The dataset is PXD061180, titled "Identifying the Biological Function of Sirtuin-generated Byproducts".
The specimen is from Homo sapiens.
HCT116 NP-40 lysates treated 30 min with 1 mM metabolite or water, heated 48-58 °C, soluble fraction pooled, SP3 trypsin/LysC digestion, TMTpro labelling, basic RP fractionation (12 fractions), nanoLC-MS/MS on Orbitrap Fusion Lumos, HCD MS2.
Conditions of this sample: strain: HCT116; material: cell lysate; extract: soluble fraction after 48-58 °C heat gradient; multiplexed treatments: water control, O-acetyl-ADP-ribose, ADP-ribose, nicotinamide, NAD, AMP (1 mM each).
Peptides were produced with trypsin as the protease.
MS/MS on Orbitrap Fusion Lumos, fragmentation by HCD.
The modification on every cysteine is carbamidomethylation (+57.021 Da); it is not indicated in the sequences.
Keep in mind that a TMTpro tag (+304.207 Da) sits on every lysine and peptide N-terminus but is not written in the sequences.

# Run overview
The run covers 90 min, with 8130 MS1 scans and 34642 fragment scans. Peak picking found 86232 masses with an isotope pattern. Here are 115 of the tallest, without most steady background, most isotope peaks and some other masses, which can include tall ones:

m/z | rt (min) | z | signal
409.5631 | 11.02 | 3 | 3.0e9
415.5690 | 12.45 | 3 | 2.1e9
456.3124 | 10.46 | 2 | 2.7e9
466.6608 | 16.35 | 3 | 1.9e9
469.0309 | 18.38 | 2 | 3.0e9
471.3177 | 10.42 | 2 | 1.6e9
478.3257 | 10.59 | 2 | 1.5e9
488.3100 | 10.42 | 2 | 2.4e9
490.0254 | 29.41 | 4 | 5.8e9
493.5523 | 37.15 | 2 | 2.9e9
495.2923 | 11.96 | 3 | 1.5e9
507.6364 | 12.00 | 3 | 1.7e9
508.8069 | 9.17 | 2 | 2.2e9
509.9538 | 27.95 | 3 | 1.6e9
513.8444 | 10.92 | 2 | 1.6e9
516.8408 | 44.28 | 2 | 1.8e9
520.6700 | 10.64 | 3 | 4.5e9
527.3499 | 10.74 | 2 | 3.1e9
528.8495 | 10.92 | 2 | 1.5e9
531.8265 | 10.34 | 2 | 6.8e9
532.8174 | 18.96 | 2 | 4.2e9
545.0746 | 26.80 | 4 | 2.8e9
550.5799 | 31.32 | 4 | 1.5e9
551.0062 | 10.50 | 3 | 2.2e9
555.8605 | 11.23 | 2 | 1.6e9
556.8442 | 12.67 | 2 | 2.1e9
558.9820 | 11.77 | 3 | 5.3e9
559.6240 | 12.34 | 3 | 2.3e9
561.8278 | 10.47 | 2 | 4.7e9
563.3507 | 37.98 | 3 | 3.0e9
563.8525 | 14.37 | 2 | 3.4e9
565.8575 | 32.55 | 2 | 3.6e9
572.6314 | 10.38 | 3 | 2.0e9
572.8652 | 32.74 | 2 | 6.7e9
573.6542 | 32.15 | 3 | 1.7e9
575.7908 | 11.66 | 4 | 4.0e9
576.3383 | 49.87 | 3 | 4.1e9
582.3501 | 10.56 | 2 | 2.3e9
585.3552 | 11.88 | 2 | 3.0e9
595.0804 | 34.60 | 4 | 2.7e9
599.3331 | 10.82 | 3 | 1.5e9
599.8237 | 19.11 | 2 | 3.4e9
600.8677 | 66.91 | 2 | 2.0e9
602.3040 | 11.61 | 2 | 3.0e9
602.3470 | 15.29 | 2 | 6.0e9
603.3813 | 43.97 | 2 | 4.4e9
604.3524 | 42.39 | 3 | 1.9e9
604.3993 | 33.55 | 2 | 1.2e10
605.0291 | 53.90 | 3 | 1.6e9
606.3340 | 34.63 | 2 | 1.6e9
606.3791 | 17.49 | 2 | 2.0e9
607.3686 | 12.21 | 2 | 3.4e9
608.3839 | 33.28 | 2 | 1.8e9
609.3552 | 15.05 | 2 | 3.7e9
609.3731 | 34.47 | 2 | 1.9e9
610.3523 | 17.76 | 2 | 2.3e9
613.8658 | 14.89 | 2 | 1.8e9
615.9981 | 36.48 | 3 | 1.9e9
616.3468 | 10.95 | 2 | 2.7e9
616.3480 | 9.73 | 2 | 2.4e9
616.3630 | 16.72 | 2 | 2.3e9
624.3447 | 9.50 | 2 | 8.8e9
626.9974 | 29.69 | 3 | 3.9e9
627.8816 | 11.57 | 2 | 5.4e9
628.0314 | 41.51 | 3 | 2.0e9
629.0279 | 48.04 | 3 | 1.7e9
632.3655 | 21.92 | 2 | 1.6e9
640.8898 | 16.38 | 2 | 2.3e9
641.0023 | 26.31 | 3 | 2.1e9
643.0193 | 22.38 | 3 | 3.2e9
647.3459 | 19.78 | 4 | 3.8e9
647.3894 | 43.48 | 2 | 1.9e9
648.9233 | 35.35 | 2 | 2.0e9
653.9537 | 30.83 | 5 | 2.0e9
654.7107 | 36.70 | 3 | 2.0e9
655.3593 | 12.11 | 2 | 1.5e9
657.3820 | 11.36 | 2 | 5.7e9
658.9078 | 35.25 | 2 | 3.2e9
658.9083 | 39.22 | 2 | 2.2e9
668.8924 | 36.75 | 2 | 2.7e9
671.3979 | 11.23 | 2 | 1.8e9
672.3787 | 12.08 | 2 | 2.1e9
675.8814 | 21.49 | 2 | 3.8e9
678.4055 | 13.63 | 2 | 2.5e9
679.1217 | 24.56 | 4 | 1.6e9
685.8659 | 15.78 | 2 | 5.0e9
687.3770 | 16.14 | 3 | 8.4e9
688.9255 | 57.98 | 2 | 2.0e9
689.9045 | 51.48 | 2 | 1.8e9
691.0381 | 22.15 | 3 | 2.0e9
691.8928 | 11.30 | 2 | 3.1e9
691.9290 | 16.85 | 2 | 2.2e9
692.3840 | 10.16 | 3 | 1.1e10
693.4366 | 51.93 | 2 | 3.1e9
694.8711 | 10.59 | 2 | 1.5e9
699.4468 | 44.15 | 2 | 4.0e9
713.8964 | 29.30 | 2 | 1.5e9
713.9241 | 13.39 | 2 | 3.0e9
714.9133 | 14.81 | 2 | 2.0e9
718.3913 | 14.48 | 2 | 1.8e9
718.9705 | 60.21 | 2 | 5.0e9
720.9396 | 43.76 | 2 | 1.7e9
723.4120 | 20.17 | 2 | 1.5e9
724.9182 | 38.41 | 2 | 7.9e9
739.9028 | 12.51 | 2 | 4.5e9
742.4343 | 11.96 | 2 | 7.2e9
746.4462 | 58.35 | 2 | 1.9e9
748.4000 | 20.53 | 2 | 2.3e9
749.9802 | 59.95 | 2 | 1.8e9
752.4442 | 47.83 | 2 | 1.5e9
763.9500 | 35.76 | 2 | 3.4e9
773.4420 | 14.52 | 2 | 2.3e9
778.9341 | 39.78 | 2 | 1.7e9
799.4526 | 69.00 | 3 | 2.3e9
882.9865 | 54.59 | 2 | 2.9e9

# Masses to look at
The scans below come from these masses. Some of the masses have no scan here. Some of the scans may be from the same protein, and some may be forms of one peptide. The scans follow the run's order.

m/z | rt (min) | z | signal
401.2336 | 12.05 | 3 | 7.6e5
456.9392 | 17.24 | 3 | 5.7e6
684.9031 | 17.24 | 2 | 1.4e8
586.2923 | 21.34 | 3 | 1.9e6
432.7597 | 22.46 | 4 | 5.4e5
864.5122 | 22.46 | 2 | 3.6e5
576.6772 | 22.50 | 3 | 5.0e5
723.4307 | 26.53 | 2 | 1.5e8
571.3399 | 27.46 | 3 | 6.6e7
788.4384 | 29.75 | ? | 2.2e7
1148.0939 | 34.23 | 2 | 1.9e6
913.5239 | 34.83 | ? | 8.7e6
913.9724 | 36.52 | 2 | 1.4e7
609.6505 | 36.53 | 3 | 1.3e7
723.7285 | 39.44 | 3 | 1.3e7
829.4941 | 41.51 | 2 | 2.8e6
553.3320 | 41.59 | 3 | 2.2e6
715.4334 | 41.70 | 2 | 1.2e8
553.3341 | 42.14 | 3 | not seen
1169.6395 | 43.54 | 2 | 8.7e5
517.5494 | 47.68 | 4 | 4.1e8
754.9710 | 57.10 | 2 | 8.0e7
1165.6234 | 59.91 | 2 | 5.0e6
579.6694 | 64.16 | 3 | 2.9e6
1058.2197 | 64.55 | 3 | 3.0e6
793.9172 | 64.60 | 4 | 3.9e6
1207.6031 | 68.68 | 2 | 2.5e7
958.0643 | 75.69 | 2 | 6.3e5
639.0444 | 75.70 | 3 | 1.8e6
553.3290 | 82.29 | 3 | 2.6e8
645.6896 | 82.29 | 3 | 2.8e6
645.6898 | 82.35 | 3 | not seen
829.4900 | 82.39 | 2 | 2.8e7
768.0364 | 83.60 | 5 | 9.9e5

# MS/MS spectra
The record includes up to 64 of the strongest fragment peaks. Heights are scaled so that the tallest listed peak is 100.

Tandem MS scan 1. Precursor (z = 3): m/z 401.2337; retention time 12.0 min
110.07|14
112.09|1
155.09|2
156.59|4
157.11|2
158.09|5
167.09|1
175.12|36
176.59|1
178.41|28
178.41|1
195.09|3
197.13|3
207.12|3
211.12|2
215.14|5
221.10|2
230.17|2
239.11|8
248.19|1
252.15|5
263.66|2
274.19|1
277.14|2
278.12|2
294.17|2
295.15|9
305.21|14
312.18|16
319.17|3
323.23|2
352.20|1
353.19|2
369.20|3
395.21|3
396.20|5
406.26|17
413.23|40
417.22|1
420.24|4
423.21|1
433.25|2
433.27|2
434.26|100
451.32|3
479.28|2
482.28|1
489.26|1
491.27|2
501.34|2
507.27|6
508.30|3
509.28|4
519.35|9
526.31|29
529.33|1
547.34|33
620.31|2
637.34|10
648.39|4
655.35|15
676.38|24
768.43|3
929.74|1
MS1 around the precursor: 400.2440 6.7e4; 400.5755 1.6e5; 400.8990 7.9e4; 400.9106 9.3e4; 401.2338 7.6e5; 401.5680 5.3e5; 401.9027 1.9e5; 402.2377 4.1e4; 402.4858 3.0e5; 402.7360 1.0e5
Matches:
1) EIELTHR	0.99
Source protein: U4/U6 small nuclear ribonucleoprotein Prp3 (PRPF3, O43395)
Annotation:
110.07  Imm-H
112.09  Imm-R-NH3
156.59  y2++
157.11  y1-H2O
158.09  y1-NH3
175.12  y1
197.13  internal-LT-H2O
207.12  y3++
211.12  internal-TH-CO
215.14  internal-LT
221.10  internal-TH-H2O
239.11  internal-TH
263.66  y4++
294.17  y2-H2O
295.15  y2-NH3
305.21  intact tag
312.18  y2
319.17  y5-H2O++
352.20  internal-LTH
395.21  y3-H2O
396.20  y3-NH3
406.26  a1
413.23  y3
434.26  b1
508.30  y4-H2O
509.28  y4-NH3
519.35  a2
526.31  y4
529.33  b2-H2O
547.34  b2
637.34  y5-H2O
648.39  a3
655.35  y5
676.38  b3
768.43  y6

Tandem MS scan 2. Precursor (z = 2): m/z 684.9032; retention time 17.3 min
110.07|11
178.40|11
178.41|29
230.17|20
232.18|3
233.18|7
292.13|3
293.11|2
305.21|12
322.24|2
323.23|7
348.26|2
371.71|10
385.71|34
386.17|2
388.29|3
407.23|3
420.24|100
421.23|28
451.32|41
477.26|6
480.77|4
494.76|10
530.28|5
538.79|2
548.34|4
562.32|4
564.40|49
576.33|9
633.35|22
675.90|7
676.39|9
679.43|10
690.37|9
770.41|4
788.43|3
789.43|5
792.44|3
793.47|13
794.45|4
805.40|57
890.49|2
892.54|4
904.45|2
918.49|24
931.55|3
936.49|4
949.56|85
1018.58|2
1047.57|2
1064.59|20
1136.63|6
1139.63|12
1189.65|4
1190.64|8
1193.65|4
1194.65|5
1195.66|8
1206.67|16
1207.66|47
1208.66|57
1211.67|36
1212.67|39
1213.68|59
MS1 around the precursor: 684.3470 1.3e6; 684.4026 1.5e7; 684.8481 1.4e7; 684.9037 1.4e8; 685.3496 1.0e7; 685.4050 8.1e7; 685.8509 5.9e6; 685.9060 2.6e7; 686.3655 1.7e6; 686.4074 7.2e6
Matches:
1) N[Deamidated]GVNDIK	0.99
Source protein: cAMP-dependent protein kinase catalytic subunit alpha (PRKACA, P17612)
Annotation:
305.21  intact tag
386.17  internal-GVND
420.24  b1
451.32  y1
477.26  b2
548.34  a3
564.40  y2
576.33  b3
675.90  prec-H2O++
676.39  prec-NH3++
679.43  y3
690.37  b4
793.47  y4
805.40  b5
890.49  a6
892.54  y5
918.49  b6
931.55  y6-H2O
949.56  y6

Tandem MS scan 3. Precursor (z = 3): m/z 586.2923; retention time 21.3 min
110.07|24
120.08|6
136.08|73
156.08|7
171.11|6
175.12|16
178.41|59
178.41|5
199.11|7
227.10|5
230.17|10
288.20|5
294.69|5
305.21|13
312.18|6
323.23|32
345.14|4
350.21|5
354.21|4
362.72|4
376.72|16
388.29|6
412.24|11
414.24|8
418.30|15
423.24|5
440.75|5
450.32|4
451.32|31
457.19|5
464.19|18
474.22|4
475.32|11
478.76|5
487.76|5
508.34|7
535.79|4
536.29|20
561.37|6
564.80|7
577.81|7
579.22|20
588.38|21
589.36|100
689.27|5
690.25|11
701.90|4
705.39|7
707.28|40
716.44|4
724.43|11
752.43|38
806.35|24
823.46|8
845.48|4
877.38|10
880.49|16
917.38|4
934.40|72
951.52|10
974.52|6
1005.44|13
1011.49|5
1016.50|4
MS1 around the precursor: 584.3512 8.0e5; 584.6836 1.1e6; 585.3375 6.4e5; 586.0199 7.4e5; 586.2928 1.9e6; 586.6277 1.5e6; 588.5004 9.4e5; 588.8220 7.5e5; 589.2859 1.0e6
Matches:
1) LGNYAGAVQDCER	0.99
Source protein: Small glutamine-rich tetratricopeptide repeat-containing protein alpha (SGTA, O43765)
Annotation:
136.08  Imm-Y
171.11  internal-AV
175.12  y1
305.21  intact tag
345.14  y5-H2O++
418.30  b1
464.19  y3
475.32  b2
561.37  a3
579.22  y4
589.36  b3
689.27  y5-H2O
690.25  y5-NH3
707.28  y5
724.43  a4
752.43  b4
806.35  y6
823.46  b5
877.38  y7
880.49  b6
917.38  y8-NH3
934.40  y8
951.52  b7
1005.44  y9

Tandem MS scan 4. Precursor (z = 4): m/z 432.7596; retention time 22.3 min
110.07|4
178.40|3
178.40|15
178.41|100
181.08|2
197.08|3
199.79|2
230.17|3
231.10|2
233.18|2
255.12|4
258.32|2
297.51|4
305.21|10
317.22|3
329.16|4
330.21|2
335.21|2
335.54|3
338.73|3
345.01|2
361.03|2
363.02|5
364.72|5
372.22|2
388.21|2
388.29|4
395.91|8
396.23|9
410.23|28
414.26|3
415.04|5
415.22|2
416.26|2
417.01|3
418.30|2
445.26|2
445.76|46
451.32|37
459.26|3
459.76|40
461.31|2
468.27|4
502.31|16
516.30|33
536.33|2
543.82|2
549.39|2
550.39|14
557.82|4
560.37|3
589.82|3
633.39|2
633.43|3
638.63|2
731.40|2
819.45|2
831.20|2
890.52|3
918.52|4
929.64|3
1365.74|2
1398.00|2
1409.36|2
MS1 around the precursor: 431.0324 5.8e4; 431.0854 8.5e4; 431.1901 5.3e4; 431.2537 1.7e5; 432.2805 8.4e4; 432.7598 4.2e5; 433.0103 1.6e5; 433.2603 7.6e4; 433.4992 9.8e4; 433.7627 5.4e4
Matches:
1) RPTCVIM[Oxidation]VK	0.99
Source protein: H/ACA ribonucleoprotein complex subunit 2 (NHP2, Q9NX24)
Annotation:
305.21  intact tag
330.21  b3++
410.23  b4++
451.32  y1
459.26  internal-VIM[Oxidation]V
459.76  b5++
516.30  b6++
550.39  y2
589.82  b7++
633.43  y3-CH4SO
819.45  b4
890.52  a5
918.52  b5

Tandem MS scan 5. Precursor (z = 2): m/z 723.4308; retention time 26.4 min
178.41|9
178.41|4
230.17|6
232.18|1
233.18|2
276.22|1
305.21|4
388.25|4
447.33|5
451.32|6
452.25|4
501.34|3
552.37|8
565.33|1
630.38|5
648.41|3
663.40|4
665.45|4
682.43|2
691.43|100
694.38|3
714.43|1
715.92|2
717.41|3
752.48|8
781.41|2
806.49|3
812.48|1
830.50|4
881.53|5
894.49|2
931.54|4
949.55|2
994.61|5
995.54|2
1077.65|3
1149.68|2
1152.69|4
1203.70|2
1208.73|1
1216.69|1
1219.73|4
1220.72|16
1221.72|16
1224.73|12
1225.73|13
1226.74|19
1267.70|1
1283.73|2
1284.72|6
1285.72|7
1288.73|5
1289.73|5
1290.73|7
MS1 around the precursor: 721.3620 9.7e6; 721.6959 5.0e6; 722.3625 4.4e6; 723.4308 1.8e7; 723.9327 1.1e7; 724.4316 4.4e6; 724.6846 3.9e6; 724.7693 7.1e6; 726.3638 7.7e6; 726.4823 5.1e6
Matches:
1) M[Oxidation]IESLTK	0.99
Source protein: RuvB-like 2 (RUVBL2, Q9Y230)
Annotation:
305.21  intact tag
451.32  y1
452.25  b1
501.34  b2-CH4SO
552.37  y2
565.33  b2
630.38  b3-CH4SO
665.45  y3
691.43  prec-CH4SO++
694.38  b3
714.43  prec-H2O++
717.41  b4-CH4SO
752.48  y4
781.41  b4
830.50  b5-CH4SO
881.53  y5
894.49  b5
931.54  b6-CH4SO
994.61  y6
995.54  b6

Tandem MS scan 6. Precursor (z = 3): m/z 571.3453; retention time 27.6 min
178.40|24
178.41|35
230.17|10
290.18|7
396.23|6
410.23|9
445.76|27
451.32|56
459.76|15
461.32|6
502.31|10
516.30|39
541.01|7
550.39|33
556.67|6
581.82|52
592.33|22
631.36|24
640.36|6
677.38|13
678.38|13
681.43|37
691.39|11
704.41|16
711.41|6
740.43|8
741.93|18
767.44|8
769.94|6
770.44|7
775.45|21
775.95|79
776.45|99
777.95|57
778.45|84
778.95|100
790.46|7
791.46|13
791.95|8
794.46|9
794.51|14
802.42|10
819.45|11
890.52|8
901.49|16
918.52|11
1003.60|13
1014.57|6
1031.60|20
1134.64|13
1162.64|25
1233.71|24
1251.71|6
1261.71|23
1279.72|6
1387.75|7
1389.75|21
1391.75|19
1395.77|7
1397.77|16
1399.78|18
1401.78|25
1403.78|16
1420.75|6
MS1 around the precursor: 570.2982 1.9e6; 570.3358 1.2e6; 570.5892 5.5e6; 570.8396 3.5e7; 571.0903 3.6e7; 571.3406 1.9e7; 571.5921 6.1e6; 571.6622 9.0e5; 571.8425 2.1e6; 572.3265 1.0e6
Relative to scan 4, the neutral mass is about 16.00 Da lighter. Shared peaks include scan 4's b4, b4++, b5, b5++, b6++, y1 and y2. Shifted by that mass, divided by the ion's charge: that scan's b7++ to 581.82.
Matches:
1) RPTCVIMVK	0.99
Source protein: H/ACA ribonucleoprotein complex subunit 2 (NHP2, Q9NX24)
Annotation:
410.23  b4++
451.32  y1
459.76  b5++
461.32  b1
516.30  b6++
550.39  y2
581.82  b7++
631.36  b8++
681.43  y3
794.51  y4
802.42  b4-NH3
819.45  b4
890.52  a5
901.49  b5-NH3
918.52  b5
1003.60  a6
1014.57  b6-NH3
1031.60  b6
1134.64  a7
1162.64  b7
1233.71  a8
1251.71  y8
1261.71  b8

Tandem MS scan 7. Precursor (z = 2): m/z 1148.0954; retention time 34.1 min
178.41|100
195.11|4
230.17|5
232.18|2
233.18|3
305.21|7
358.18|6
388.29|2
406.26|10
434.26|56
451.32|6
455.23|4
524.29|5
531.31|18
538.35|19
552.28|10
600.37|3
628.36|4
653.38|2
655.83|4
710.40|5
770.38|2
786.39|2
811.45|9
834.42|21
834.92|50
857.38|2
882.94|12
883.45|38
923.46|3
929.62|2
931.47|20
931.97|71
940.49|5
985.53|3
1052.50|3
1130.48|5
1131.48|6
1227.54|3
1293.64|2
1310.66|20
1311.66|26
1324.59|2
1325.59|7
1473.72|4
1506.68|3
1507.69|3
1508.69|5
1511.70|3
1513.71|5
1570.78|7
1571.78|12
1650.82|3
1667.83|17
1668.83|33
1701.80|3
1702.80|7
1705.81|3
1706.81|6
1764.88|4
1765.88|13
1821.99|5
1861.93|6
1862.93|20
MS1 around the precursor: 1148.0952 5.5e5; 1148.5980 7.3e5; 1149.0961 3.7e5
Matches:
1) EPPPPYPCIETGDSK	0.99
Source protein: Protein N-terminal glutamine amidohydrolase (NTAQ1, Q96HA8)
Annotation:
305.21  intact tag
358.18  internal-PPY
406.26  a1
434.26  b1
451.32  y1
455.23  internal-PPPY
531.31  b2
538.35  y2
552.28  internal-PPPPY
600.37  a3
628.36  b3
653.38  y3
655.83  y9++
710.40  y4
811.45  y5
834.42  y12++
882.94  y13++
923.46  y6-NH3
931.47  y14++
940.49  y6
985.53  b6
1293.64  y9-NH3
1310.66  y9
1311.66  y9 isotope
1473.72  y10
1570.78  y11
1571.78  y11 isotope
1667.83  y12
1668.83  y12 isotope
1764.88  y13
1861.93  y14

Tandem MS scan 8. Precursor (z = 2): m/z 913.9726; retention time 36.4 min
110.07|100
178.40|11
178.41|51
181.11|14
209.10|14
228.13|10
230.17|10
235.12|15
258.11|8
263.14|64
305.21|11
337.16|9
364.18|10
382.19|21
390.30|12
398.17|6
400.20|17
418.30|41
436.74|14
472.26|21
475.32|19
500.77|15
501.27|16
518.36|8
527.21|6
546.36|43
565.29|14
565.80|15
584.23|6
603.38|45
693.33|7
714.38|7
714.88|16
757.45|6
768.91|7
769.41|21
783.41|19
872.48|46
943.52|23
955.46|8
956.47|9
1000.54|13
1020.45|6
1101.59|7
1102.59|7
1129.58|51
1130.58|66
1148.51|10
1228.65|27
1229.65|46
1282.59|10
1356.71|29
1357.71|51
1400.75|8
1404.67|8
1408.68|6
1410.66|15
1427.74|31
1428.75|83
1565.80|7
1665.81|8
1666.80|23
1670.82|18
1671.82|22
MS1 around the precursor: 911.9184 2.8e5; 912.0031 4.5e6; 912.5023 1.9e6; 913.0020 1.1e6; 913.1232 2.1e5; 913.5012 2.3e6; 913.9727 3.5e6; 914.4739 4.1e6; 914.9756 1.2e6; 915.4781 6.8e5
Matches:
1) LGAGPGDAGEVQAHPF	0.99
Source protein: Ribosomal protein S6 kinase beta-1 (RPS6KB1, P23443)
Annotation:
110.07  Imm-H
181.11  internal-AH-CO
209.10  internal-AH
228.13  internal-VQ
235.12  internal-HP
258.11  internal-AGE
263.14  y2
305.21  intact tag
337.16  internal-QAH
382.19  y3-H2O
390.30  a1
398.17  internal-PGDAG
400.20  y3
418.30  b1
475.32  b2
518.36  a3
527.21  internal-PGDAGE
546.36  b3
603.38  b4
757.45  b6
872.48  b7
943.52  b8
955.46  y9
956.47  y9 isotope
1000.54  b9
1101.59  a10
1102.59  a10 isotope
1129.58  b10
1130.58  b10 isotope
1228.65  b11
1356.71  b12
1427.74  b13

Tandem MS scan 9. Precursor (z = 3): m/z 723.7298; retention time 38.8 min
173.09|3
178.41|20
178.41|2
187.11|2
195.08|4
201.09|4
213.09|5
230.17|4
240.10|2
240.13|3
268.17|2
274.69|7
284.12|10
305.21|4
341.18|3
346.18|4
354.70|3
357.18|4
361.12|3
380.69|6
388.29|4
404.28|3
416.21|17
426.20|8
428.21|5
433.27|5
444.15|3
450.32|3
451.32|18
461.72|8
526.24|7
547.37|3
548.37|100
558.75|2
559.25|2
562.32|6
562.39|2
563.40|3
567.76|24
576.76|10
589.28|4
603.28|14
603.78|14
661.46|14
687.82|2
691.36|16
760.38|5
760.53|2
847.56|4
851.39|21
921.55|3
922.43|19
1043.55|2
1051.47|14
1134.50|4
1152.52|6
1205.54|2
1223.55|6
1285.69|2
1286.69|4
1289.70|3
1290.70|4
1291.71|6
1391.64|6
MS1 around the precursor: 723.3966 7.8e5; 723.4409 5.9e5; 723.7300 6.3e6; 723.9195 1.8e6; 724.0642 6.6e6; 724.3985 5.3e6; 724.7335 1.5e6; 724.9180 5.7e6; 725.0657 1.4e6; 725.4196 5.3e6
Matches:
1) QEECAETAVSVIPK	0.99
Source protein: Disks large-associated protein 5 (DLGAP5, Q15398)
Annotation:
173.09  internal-TA
187.11  internal-VS
201.09  internal-AE
274.69  y2++
305.21  intact tag
361.12  internal-ECA
433.27  b1
451.32  y1
548.37  y2
562.32  b2
661.46  y3
691.36  b3
760.53  y4
847.56  y5
851.39  b4
922.43  b5
1051.47  b6
1134.50  b7-H2O
1152.52  b7
1205.54  b8-H2O
1223.55  b8
1391.64  b10-H2O

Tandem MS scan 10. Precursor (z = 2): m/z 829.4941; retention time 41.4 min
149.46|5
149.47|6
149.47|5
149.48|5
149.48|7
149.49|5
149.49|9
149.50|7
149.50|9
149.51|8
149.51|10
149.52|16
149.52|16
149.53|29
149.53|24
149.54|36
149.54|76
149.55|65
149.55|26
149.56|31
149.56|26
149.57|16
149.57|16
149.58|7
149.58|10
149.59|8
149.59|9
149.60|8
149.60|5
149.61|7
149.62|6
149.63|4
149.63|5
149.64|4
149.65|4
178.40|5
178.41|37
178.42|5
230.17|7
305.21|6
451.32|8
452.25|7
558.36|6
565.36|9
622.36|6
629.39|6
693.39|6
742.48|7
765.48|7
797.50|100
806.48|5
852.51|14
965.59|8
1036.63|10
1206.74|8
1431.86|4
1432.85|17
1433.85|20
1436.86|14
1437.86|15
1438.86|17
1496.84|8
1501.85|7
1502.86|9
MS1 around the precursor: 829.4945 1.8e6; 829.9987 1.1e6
Matches:
1) M[Oxidation]GLALSSLNK	0.90
Source protein: Small glutamine-rich tetratricopeptide repeat-containing protein alpha (SGTA, O43765)
Annotation:
305.21  intact tag
451.32  y1
452.25  b1
558.36  b3-CH4SO
565.36  y2
622.36  b3
629.39  b4-CH4SO
693.39  b4
742.48  b5-CH4SO
765.48  y4
797.50  prec-CH4SO++
806.48  b5
852.51  y5
965.59  y6
1036.63  y7
1206.74  y9

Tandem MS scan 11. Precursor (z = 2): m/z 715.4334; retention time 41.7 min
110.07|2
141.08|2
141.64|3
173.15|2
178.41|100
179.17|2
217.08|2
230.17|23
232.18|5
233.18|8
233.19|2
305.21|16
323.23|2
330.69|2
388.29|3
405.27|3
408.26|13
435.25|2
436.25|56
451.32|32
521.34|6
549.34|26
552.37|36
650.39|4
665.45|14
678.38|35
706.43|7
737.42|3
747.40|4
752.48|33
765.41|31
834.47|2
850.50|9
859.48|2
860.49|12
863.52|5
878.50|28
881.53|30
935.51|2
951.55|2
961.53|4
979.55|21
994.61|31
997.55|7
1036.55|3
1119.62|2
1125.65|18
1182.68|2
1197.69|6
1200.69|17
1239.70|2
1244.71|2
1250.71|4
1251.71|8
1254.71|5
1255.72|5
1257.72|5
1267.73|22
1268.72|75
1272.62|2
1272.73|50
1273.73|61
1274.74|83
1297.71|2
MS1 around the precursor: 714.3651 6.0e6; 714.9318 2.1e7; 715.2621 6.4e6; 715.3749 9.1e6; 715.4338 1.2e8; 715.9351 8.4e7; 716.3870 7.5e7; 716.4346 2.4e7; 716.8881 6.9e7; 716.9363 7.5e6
Against scan 5, this peptide measures about 15.99 Da lighter. The peaks in common include scan 5's y1, y2, y3, y4, y5 and y6. Shifted by that mass: scan 5's b1 to 436.25, b2 to 549.34, b3 to 678.38, b4 to 765.41, b5 to 878.50.
Matches:
1) MIESLTK	0.99
Source protein: RuvB-like 2 (RUVBL2, Q9Y230)
Annotation:
217.08  internal-ES
305.21  intact tag
408.26  a1
436.25  b1
451.32  y1
521.34  a2
549.34  b2
552.37  y2
650.39  a3
665.45  y3
678.38  b3
706.43  prec-H2O++
737.42  a4
747.40  b4-H2O
752.48  y4
765.41  b4
850.50  a5
860.49  b5-H2O
863.52  y5-H2O
878.50  b5
881.53  y5
951.55  a6
961.53  b6-H2O
979.55  b6
994.61  y6

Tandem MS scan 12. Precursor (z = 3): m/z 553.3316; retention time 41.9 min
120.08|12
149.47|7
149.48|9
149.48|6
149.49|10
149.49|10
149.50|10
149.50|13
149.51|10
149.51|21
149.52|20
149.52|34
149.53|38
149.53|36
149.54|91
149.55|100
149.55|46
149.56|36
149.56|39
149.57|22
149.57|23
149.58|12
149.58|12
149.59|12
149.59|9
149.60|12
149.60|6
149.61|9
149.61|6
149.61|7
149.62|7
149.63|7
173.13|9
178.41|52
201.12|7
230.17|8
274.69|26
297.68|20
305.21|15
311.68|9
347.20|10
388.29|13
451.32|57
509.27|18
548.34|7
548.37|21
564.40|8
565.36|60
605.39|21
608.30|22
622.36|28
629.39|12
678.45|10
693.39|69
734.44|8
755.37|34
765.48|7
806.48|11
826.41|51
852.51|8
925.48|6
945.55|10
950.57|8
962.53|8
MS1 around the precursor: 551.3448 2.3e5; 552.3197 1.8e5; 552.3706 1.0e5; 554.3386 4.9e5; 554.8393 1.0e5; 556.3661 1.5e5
The same neutral mass as scan 10, at another charge and at about the same time. Shared peaks include scan 10's b3, b4, b5, y1, y2, y4 and y5.
Matches:
1) M[Oxidation]GLALSSLNK	0.99
Source protein: Small glutamine-rich tetratricopeptide repeat-containing protein alpha (SGTA, O43765)
Annotation:
305.21  intact tag
451.32  y1
509.27  b2
548.34  y2-NH3
565.36  y2
622.36  b3
629.39  b4-CH4SO
678.45  y3
693.39  b4
765.48  y4
806.48  b5
852.51  y5
962.53  b7-H2O

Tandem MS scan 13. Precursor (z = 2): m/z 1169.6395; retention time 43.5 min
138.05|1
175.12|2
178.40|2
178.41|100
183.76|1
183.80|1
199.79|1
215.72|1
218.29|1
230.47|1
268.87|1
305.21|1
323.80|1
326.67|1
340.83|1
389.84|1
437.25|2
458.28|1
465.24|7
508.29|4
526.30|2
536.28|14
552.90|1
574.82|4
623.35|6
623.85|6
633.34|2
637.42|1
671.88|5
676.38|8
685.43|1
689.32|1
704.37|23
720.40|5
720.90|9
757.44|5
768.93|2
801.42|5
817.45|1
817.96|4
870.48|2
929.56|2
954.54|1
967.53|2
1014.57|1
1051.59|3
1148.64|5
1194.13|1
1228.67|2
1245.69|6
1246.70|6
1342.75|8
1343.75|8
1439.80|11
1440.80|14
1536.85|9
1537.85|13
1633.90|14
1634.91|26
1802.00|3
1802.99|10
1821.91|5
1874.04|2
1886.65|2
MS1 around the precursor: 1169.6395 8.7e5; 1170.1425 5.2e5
Matches:
1) CAPAPPPPPPPPTSGPIGGLR isolated at M+1	0.99
Source protein: Nucleosome-remodeling factor subunit BPTF (BPTF, Q12830)
Annotation:
175.12  y1
305.21  intact tag
437.25  a1
465.24  b1
508.29  a2
526.30  y11++
536.28  b2
574.82  y12++
623.35  y13++
623.85  y13++ isotope
633.34  b3
671.88  y14++
676.38  a4
704.37  b4
720.40  y15++
720.90  y15++ isotope
768.93  y16++
801.42  b5
817.45  y17++
817.96  y17++ isotope
954.54  y10
1051.59  y11
1148.64  y12
1228.67  y13-NH3
1245.69  y13
1246.70  y13 isotope
1342.75  y14
1343.75  y14 isotope
1439.80  y15
1440.80  y15 isotope
1536.85  y16
1537.85  y16 isotope
1633.90  y17
1634.91  y17 isotope
1802.00  y19
1802.99  y19 isotope

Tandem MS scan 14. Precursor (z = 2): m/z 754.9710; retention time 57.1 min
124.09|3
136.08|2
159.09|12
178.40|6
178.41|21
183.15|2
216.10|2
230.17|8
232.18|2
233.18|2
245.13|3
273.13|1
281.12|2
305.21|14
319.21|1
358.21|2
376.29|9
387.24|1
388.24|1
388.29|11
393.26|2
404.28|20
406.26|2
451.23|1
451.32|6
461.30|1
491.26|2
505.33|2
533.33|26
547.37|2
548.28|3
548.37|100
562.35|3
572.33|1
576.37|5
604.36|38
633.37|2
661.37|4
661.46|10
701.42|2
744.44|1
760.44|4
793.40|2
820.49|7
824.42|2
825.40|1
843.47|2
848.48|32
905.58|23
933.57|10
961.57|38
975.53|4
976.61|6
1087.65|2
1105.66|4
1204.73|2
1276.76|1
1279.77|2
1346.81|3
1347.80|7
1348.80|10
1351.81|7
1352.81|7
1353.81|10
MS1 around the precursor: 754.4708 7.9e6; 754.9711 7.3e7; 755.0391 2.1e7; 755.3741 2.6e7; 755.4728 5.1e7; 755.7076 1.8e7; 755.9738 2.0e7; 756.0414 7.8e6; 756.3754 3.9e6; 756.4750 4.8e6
Matches:
1) VEAPFIPK	0.99
Source protein: cAMP-dependent protein kinase catalytic subunit alpha (PRKACA, P17612) (or a close relative)
Annotation:
245.13  internal-PF
305.21  intact tag
358.21  internal-PFI
376.29  a1
404.28  b1
451.32  y1
505.33  a2
533.33  b2
548.37  y2
576.37  a3
604.36  b3
661.46  y3
701.42  b4
820.49  a5
848.48  b5
905.58  y5
933.57  a6
961.57  b6
976.61  y6
1087.65  y7-H2O
1105.66  y7

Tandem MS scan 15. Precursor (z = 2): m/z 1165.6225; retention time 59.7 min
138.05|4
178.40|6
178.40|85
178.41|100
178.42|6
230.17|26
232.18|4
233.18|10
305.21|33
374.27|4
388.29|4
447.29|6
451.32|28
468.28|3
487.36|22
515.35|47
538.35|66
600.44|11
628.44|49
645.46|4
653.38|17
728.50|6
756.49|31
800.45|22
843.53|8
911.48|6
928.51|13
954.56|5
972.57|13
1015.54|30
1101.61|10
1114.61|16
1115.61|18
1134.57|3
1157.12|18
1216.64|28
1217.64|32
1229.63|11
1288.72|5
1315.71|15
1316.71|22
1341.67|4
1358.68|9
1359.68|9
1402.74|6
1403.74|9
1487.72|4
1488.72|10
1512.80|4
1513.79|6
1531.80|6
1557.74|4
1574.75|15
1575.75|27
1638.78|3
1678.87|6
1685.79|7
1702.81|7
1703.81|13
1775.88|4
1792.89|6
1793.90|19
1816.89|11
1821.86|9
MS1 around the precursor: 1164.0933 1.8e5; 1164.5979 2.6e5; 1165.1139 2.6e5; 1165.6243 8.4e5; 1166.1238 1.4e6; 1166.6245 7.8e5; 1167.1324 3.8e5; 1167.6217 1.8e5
Matches:
1) PLLQSEEDVSQFDSK	0.99
Source protein: Ribosomal protein S6 kinase beta-1 (RPS6KB1, P23443)
Annotation:
305.21  intact tag
374.27  a1
451.32  y1
487.36  a2
515.35  b2
538.35  y2
600.44  a3
628.44  b3
653.38  y3
728.50  a4
756.49  b4
800.45  y4
843.53  b5
911.48  y5-NH3
928.51  y5
954.56  b6-H2O
972.57  b6
1015.54  y6
1101.61  b7
1114.61  y7
1115.61  y7 isotope
1157.12  prec-NH3++
1216.64  b8
1217.64  b8 isotope
1229.63  y8
1315.71  b9
1316.71  b9 isotope
1358.68  y9
1359.68  y9 isotope
1402.74  b10
1403.74  b10 isotope
1487.72  y10
1512.80  b11-H2O
1513.79  b11-H2O isotope
1557.74  y11-NH3
1574.75  y11
1575.75  y11 isotope
1685.79  y12-NH3
1702.81  y12
1703.81  y12 isotope
1775.88  b13-NH3
1792.89  b13

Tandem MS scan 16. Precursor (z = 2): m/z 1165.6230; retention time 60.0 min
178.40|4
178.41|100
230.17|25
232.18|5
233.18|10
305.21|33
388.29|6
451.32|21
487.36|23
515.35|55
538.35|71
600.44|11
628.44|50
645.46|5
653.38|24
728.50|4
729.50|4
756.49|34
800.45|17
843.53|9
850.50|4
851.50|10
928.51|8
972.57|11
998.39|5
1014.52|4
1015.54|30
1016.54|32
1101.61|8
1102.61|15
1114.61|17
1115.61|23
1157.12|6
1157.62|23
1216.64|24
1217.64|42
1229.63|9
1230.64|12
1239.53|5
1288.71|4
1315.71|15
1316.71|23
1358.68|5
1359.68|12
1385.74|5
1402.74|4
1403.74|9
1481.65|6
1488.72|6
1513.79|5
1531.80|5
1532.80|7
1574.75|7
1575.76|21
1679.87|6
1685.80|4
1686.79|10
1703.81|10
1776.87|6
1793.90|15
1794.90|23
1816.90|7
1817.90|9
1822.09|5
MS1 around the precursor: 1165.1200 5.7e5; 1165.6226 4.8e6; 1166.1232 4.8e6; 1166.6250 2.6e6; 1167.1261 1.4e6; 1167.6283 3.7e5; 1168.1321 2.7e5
The same precursor as scan 15 and at about the same time. Recurring here: that scan's y3, y4, y5, y6, y7, y8, y9 and y11.
Matches:
1) PLLQSEEDVSQFDSK	0.99
Source protein: Ribosomal protein S6 kinase beta-1 (RPS6KB1, P23443)
Annotation:
305.21  intact tag
451.32  y1
487.36  a2
515.35  b2
538.35  y2
600.44  a3
628.44  b3
653.38  y3
728.50  a4
756.49  b4
800.45  y4
843.53  b5
928.51  y5
972.57  b6
1015.54  y6
1016.54  y6 isotope
1101.61  b7
1114.61  y7
1115.61  y7 isotope
1157.12  prec-NH3++
1216.64  b8
1229.63  y8
1230.64  y8 isotope
1315.71  b9
1316.71  b9 isotope
1358.68  y9
1402.74  b10
1574.75  y11

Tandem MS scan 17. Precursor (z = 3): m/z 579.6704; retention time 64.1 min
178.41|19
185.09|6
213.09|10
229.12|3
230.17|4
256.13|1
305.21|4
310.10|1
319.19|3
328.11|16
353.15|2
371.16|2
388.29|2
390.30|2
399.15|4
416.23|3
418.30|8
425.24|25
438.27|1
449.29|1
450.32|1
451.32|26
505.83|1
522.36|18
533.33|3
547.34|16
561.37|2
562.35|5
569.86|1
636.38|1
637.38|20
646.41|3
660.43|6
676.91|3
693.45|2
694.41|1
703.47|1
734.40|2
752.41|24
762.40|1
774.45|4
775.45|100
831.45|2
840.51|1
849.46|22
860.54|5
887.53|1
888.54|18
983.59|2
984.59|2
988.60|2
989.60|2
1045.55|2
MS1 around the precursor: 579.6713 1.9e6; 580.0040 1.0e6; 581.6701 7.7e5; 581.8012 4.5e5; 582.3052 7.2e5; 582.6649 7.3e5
Matches:
1) LELDIPDDAK	0.99
Source protein: Disks large-associated protein 5 (DLGAP5, Q15398)
Annotation:
185.09  internal-PD-CO
213.09  internal-PD
229.12  internal-LD
305.21  intact tag
319.19  y3++
328.11  internal-PDD
390.30  a1
399.15  internal-PDDA
416.23  y5-H2O++
418.30  b1
425.24  y5++
451.32  y1
522.36  y2
547.34  b2
637.38  y3
660.43  b3
734.40  y4-H2O
752.41  y4
775.45  b4
831.45  y5-H2O
849.46  y5
860.54  a5
888.54  b5

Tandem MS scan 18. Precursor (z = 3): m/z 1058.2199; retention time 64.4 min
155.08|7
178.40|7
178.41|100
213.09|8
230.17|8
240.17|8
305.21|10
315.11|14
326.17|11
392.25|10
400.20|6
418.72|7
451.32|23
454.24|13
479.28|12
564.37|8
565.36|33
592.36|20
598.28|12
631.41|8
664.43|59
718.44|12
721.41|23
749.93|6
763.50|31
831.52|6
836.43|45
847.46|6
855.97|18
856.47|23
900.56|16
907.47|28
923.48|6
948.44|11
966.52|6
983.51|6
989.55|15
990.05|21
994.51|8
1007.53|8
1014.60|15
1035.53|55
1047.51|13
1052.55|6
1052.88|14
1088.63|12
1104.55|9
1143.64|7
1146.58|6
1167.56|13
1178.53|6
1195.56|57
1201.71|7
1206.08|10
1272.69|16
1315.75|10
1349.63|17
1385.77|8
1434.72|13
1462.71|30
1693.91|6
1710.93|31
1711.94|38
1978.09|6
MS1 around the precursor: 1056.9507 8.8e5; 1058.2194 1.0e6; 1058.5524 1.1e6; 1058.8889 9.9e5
Matches:
1) SSIEDAQCPGLPDLIEENHVVNK	0.99
Source protein: Disks large-associated protein 5 (DLGAP5, Q15398)
Annotation:
155.08  internal-PG
213.09  internal-PD
305.21  intact tag
315.11  internal-CPG
326.17  internal-LPD
392.25  b1
451.32  y1
479.28  b2
564.37  a3
565.36  y2
592.36  b3
664.43  y3
721.41  b4
749.93  y10++
763.50  y4
836.43  b5
847.46  y12-NH3++
855.97  y12++
856.47  y12++ isotope
900.56  y5
907.47  b6
989.55  y15++
990.05  y15++ isotope
1007.53  a7
1014.60  y6
1035.53  b7
1052.55  prec-NH3+++
1052.88  prec-NH3+++ isotope
1143.64  y7
1167.56  a8
1178.53  b8-NH3
1195.56  b8
1272.69  y8
1349.63  b10
1385.77  y9
1434.72  a11
1462.71  b11
1693.91  y12-NH3
1710.93  y12
1711.94  y12 isotope
1978.09  y15

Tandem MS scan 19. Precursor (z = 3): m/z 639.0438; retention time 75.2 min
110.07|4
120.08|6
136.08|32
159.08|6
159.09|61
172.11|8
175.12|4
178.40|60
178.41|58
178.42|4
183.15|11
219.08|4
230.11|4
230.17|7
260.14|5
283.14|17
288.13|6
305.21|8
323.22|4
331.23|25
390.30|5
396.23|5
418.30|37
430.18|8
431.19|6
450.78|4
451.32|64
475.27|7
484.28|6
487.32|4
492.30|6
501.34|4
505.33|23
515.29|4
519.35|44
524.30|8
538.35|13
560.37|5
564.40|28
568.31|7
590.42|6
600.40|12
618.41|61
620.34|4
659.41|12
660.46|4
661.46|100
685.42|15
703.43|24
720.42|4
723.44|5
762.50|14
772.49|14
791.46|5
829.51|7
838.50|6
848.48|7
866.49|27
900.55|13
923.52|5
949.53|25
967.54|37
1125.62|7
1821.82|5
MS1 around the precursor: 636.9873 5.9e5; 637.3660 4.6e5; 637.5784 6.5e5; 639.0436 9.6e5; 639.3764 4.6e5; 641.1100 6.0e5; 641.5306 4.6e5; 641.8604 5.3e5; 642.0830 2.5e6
Matches:
1) LTPSYTWTPLK	0.99
Source protein: Disks large-associated protein 5 (DLGAP5, Q15398)
Annotation:
136.08  Imm-Y
159.09  Imm-W
260.14  internal-TW-CO
288.13  internal-TW
305.21  intact tag
331.23  y3++
390.30  a1
418.30  b1
451.32  y1
501.34  b2-H2O
519.35  b2
564.40  y2
661.46  y3
685.42  b4-H2O
703.43  b4
762.50  y4
838.50  a5
848.48  b5-H2O
866.49  b5
949.53  b6-H2O
967.54  b6

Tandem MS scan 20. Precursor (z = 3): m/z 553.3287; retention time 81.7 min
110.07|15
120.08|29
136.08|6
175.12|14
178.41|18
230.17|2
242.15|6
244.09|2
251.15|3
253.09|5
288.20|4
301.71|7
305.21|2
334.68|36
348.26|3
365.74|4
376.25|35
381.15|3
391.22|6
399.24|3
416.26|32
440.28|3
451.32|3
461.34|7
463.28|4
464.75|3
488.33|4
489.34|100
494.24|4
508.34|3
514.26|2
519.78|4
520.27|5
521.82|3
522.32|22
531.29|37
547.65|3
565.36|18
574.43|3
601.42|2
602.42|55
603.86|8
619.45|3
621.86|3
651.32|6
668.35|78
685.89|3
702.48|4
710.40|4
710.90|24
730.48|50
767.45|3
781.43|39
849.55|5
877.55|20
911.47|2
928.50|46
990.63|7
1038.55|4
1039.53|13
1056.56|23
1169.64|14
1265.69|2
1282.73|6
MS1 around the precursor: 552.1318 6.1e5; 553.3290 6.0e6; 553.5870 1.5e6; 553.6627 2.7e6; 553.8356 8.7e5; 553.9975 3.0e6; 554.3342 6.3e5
Matches:
1) AIIQFLHDQLR	0.99
Source protein: Small glutamine-rich tetratricopeptide repeat-containing protein alpha (SGTA, O43765)
Annotation:
110.07  Imm-H
120.08  Imm-F
175.12  y1
242.15  internal-IQ
244.09  internal-DQ
251.15  internal-LH
253.09  internal-HD
288.20  y2
305.21  intact tag
334.68  y5++
348.26  a1
376.25  b1
381.15  internal-HDQ
391.22  y6++
399.24  y3-NH3
416.26  y3
461.34  a2
464.75  y7++
489.34  b2
494.24  internal-LHDQ
514.26  y4-NH3
519.78  y8-H2O++
520.27  y8-NH3++
531.29  y4
547.65  prec-NH3+++
574.43  a3
602.42  b3
621.86  b8++
651.32  y5-NH3
668.35  y5
685.89  b9++
702.48  a4
730.48  b4
781.43  y6
849.55  a5
877.55  b5
911.47  y7-NH3
928.50  y7
990.63  b6
1038.55  y8-H2O
1039.53  y8-NH3
1056.56  y8
1169.64  y9
1282.73  y10

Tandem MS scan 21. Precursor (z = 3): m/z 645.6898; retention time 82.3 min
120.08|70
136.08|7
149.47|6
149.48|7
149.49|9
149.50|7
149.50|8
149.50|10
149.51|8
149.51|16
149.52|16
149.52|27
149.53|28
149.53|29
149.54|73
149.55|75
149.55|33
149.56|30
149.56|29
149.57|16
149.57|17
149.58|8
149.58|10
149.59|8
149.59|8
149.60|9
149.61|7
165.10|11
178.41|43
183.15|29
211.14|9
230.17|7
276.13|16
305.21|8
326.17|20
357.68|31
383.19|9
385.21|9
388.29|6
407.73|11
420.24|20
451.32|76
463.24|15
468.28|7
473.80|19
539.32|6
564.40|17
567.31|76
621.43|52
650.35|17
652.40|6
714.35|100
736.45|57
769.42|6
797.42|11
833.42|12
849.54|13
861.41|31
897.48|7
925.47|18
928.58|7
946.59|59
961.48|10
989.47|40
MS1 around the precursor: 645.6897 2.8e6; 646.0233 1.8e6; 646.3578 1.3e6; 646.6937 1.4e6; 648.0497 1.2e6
Matches:
1) DFM[Oxidation]FQPLDGLK	0.99
Source protein: Disks large-associated protein 5 (DLGAP5, Q15398)
Annotation:
120.08  Imm-F
183.15  internal-PL-CO
211.14  internal-PL
276.13  internal-FQ
305.21  intact tag
326.17  internal-PLD
383.19  internal-PLDG
420.24  b1
451.32  y1
473.80  y6++
539.32  a2
564.40  y2
567.31  b2
621.43  y3
650.35  b3-CH4SO
714.35  b3
736.45  y4
797.42  b4-CH4SO
833.42  a4
849.54  y5
861.41  b4
925.47  b5-CH4SO
928.58  y6-H2O
946.59  y6
961.48  a5
989.47  b5

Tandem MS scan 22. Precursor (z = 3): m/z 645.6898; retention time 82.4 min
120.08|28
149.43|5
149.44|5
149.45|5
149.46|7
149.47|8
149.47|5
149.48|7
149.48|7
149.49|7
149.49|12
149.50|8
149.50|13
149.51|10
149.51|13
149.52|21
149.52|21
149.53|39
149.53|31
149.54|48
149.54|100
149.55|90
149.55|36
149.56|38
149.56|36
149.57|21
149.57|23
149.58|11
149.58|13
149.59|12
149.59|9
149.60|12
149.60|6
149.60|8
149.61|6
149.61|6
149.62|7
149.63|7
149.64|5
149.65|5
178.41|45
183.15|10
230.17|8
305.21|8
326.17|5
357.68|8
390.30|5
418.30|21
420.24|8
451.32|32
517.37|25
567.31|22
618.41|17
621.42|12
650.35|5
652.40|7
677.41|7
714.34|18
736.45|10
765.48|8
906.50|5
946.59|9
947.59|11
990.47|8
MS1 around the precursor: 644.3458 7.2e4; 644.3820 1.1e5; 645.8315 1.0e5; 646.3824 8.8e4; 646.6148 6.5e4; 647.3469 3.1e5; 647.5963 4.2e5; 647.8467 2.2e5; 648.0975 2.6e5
Same precursor as scan 21 and at about the same time. Recurring here: scan 21's b1, b2, b3, y1, y3, y4 and y6.
Matches:
1) DFM[Oxidation]FQPLDGLK	0.90
Source protein: Disks large-associated protein 5 (DLGAP5, Q15398)
Annotation:
120.08  Imm-F
305.21  intact tag
420.24  b1
451.32  y1
567.31  b2
621.42  y3
650.35  b3-CH4SO
714.34  b3
736.45  y4
946.59  y6

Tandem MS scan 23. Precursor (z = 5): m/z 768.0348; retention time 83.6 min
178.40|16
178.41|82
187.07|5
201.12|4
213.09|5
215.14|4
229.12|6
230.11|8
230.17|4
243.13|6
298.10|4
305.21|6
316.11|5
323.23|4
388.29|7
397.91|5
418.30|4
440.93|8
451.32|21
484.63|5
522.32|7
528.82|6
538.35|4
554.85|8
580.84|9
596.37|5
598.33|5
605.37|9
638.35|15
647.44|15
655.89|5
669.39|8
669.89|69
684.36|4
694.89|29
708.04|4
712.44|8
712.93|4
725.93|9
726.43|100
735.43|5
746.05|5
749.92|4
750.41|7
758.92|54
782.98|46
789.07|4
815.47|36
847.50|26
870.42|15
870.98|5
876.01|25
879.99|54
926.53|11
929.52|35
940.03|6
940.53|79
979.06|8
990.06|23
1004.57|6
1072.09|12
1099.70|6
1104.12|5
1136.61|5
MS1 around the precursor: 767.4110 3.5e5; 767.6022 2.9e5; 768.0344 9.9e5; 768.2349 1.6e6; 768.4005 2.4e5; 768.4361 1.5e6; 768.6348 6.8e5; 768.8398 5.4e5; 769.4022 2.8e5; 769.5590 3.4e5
Matches:
1) IKEETEIIEGEVVEIQIDRPATGT[Dehydrated]GSK	0.65
2) IKEETEIIEGEVVEIQIDRPAT[Dehydrated]GTGSK	0.15
3) IKEETEIIEGEVVEIQIDRPATGTGS[Dehydrated]K	0.05
4) other	0.15
These differ only in where the modification sits.
Source protein: RuvB-like 2 (RUVBL2, Q9Y230)
Annotation for the first candidate:
187.07  internal-EG
201.12  internal-EV-CO
215.14  internal-EI-CO
229.12  internal-EV
230.11  internal-ATG
243.13  internal-EI
298.10  internal-EGE-H2O
305.21  intact tag
316.11  internal-EGE
418.30  b1
451.32  y1
538.35  y2
554.85  b4++
580.84  y9++
596.37  b5-H2O++
605.37  b5++
638.35  y10++
669.89  b6++
694.89  y11++
726.43  b7++
735.43  y5
749.92  y12-H2O++
750.41  y12-NH3++
758.92  y12++
782.98  b8++
815.47  y13++
847.50  b9++
870.98  y14-H2O++
876.01  b10++
879.99  y14++
929.52  y15++
940.53  b11++
979.06  y16++
990.06  b12++
1004.57  y8
1072.09  y18++
1104.12  b14++
1136.61  y19++

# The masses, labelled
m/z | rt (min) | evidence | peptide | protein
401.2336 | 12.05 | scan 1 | EIELTHR | PRPF3
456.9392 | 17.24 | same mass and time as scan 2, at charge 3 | N[Deamidated]GVNDIK | PRKACA
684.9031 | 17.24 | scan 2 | N[Deamidated]GVNDIK | PRKACA
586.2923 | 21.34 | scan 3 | LGNYAGAVQDCER | SGTA
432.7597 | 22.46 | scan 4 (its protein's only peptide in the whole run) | RPTCVIM[Oxidation]VK | NHP2 (rests on one peptide)
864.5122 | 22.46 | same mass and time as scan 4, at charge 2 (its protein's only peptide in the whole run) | RPTCVIM[Oxidation]VK | NHP2 (rests on one peptide)
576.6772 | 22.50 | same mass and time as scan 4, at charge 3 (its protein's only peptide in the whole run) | RPTCVIM[Oxidation]VK | NHP2 (rests on one peptide)
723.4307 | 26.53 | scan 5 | M[Oxidation]IESLTK | RUVBL2
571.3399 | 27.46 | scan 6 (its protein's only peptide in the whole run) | RPTCVIMVK | NHP2 (rests on one peptide)
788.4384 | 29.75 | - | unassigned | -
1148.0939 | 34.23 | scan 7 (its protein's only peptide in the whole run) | EPPPPYPCIETGDSK | NTAQ1 (rests on one peptide)
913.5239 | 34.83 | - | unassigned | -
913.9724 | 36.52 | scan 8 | LGAGPGDAGEVQAHPF | RPS6KB1
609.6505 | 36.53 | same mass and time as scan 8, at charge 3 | LGAGPGDAGEVQAHPF | RPS6KB1
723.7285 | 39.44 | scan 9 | QEECAETAVSVIPK | DLGAP5
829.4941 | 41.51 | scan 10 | M[Oxidation]GLALSSLNK | SGTA
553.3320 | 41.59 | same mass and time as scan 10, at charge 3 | M[Oxidation]GLALSSLNK | SGTA
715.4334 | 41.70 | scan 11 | MIESLTK | RUVBL2
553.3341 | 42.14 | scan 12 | M[Oxidation]GLALSSLNK | SGTA
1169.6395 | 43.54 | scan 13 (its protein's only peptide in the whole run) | CAPAPPPPPPPPTSGPIGGLR isolated at M+1 | BPTF (rests on one peptide)
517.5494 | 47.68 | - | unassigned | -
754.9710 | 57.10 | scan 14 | VEAPFIPK | PRKACA (or a close relative)
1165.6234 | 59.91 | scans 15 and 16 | PLLQSEEDVSQFDSK | RPS6KB1
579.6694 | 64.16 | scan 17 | LELDIPDDAK | DLGAP5
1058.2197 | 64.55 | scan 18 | SSIEDAQCPGLPDLIEENHVVNK | DLGAP5
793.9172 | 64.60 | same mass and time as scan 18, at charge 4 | SSIEDAQCPGLPDLIEENHVVNK | DLGAP5
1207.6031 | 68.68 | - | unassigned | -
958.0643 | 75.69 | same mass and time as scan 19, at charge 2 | LTPSYTWTPLK | DLGAP5
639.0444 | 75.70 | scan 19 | LTPSYTWTPLK | DLGAP5
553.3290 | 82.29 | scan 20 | AIIQFLHDQLR | SGTA
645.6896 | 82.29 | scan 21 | DFM[Oxidation]FQPLDGLK | DLGAP5
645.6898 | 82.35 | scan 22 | DFM[Oxidation]FQPLDGLK | DLGAP5
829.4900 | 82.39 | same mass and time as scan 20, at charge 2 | AIIQFLHDQLR | SGTA
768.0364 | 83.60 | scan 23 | IKEETEIIEGEVVEIQIDRPATGT[Dehydrated]GSK (site uncertain) | RUVBL2

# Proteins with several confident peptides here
- Scans 2 and 14: 2 peptides of cAMP-dependent protein kinase catalytic subunit alpha (PRKACA, P17612). These scans cover residues 287-293 and 311-318 of its 351 residues. 1 of the peptides could also come from a close relative.
- Scans 3, 10, 12 and 20: 3 peptides of Small glutamine-rich tetratricopeptide repeat-containing protein alpha (SGTA, O43765). These scans cover residues 10-20, 138-150 and 165-174 of its 313 residues.
- Scans 5, 11 and 23: 2 peptides of RuvB-like 2 (RUVBL2, Q9Y230). These scans cover residues 131-157 and 178-184 of its 463 residues.
- Scans 8, 15 and 16: 2 peptides of Ribosomal protein S6 kinase beta-1 (RPS6KB1, P23443). These scans cover residues 336-351 and 371-385 of its 525 residues.
- Scans 9, 17, 18, 19, 21 and 22: 5 peptides of Disks large-associated protein 5 (DLGAP5, Q15398). These scans cover residues 311-321, 337-347, 455-464, 589-602 and 689-711 of its 846 residues.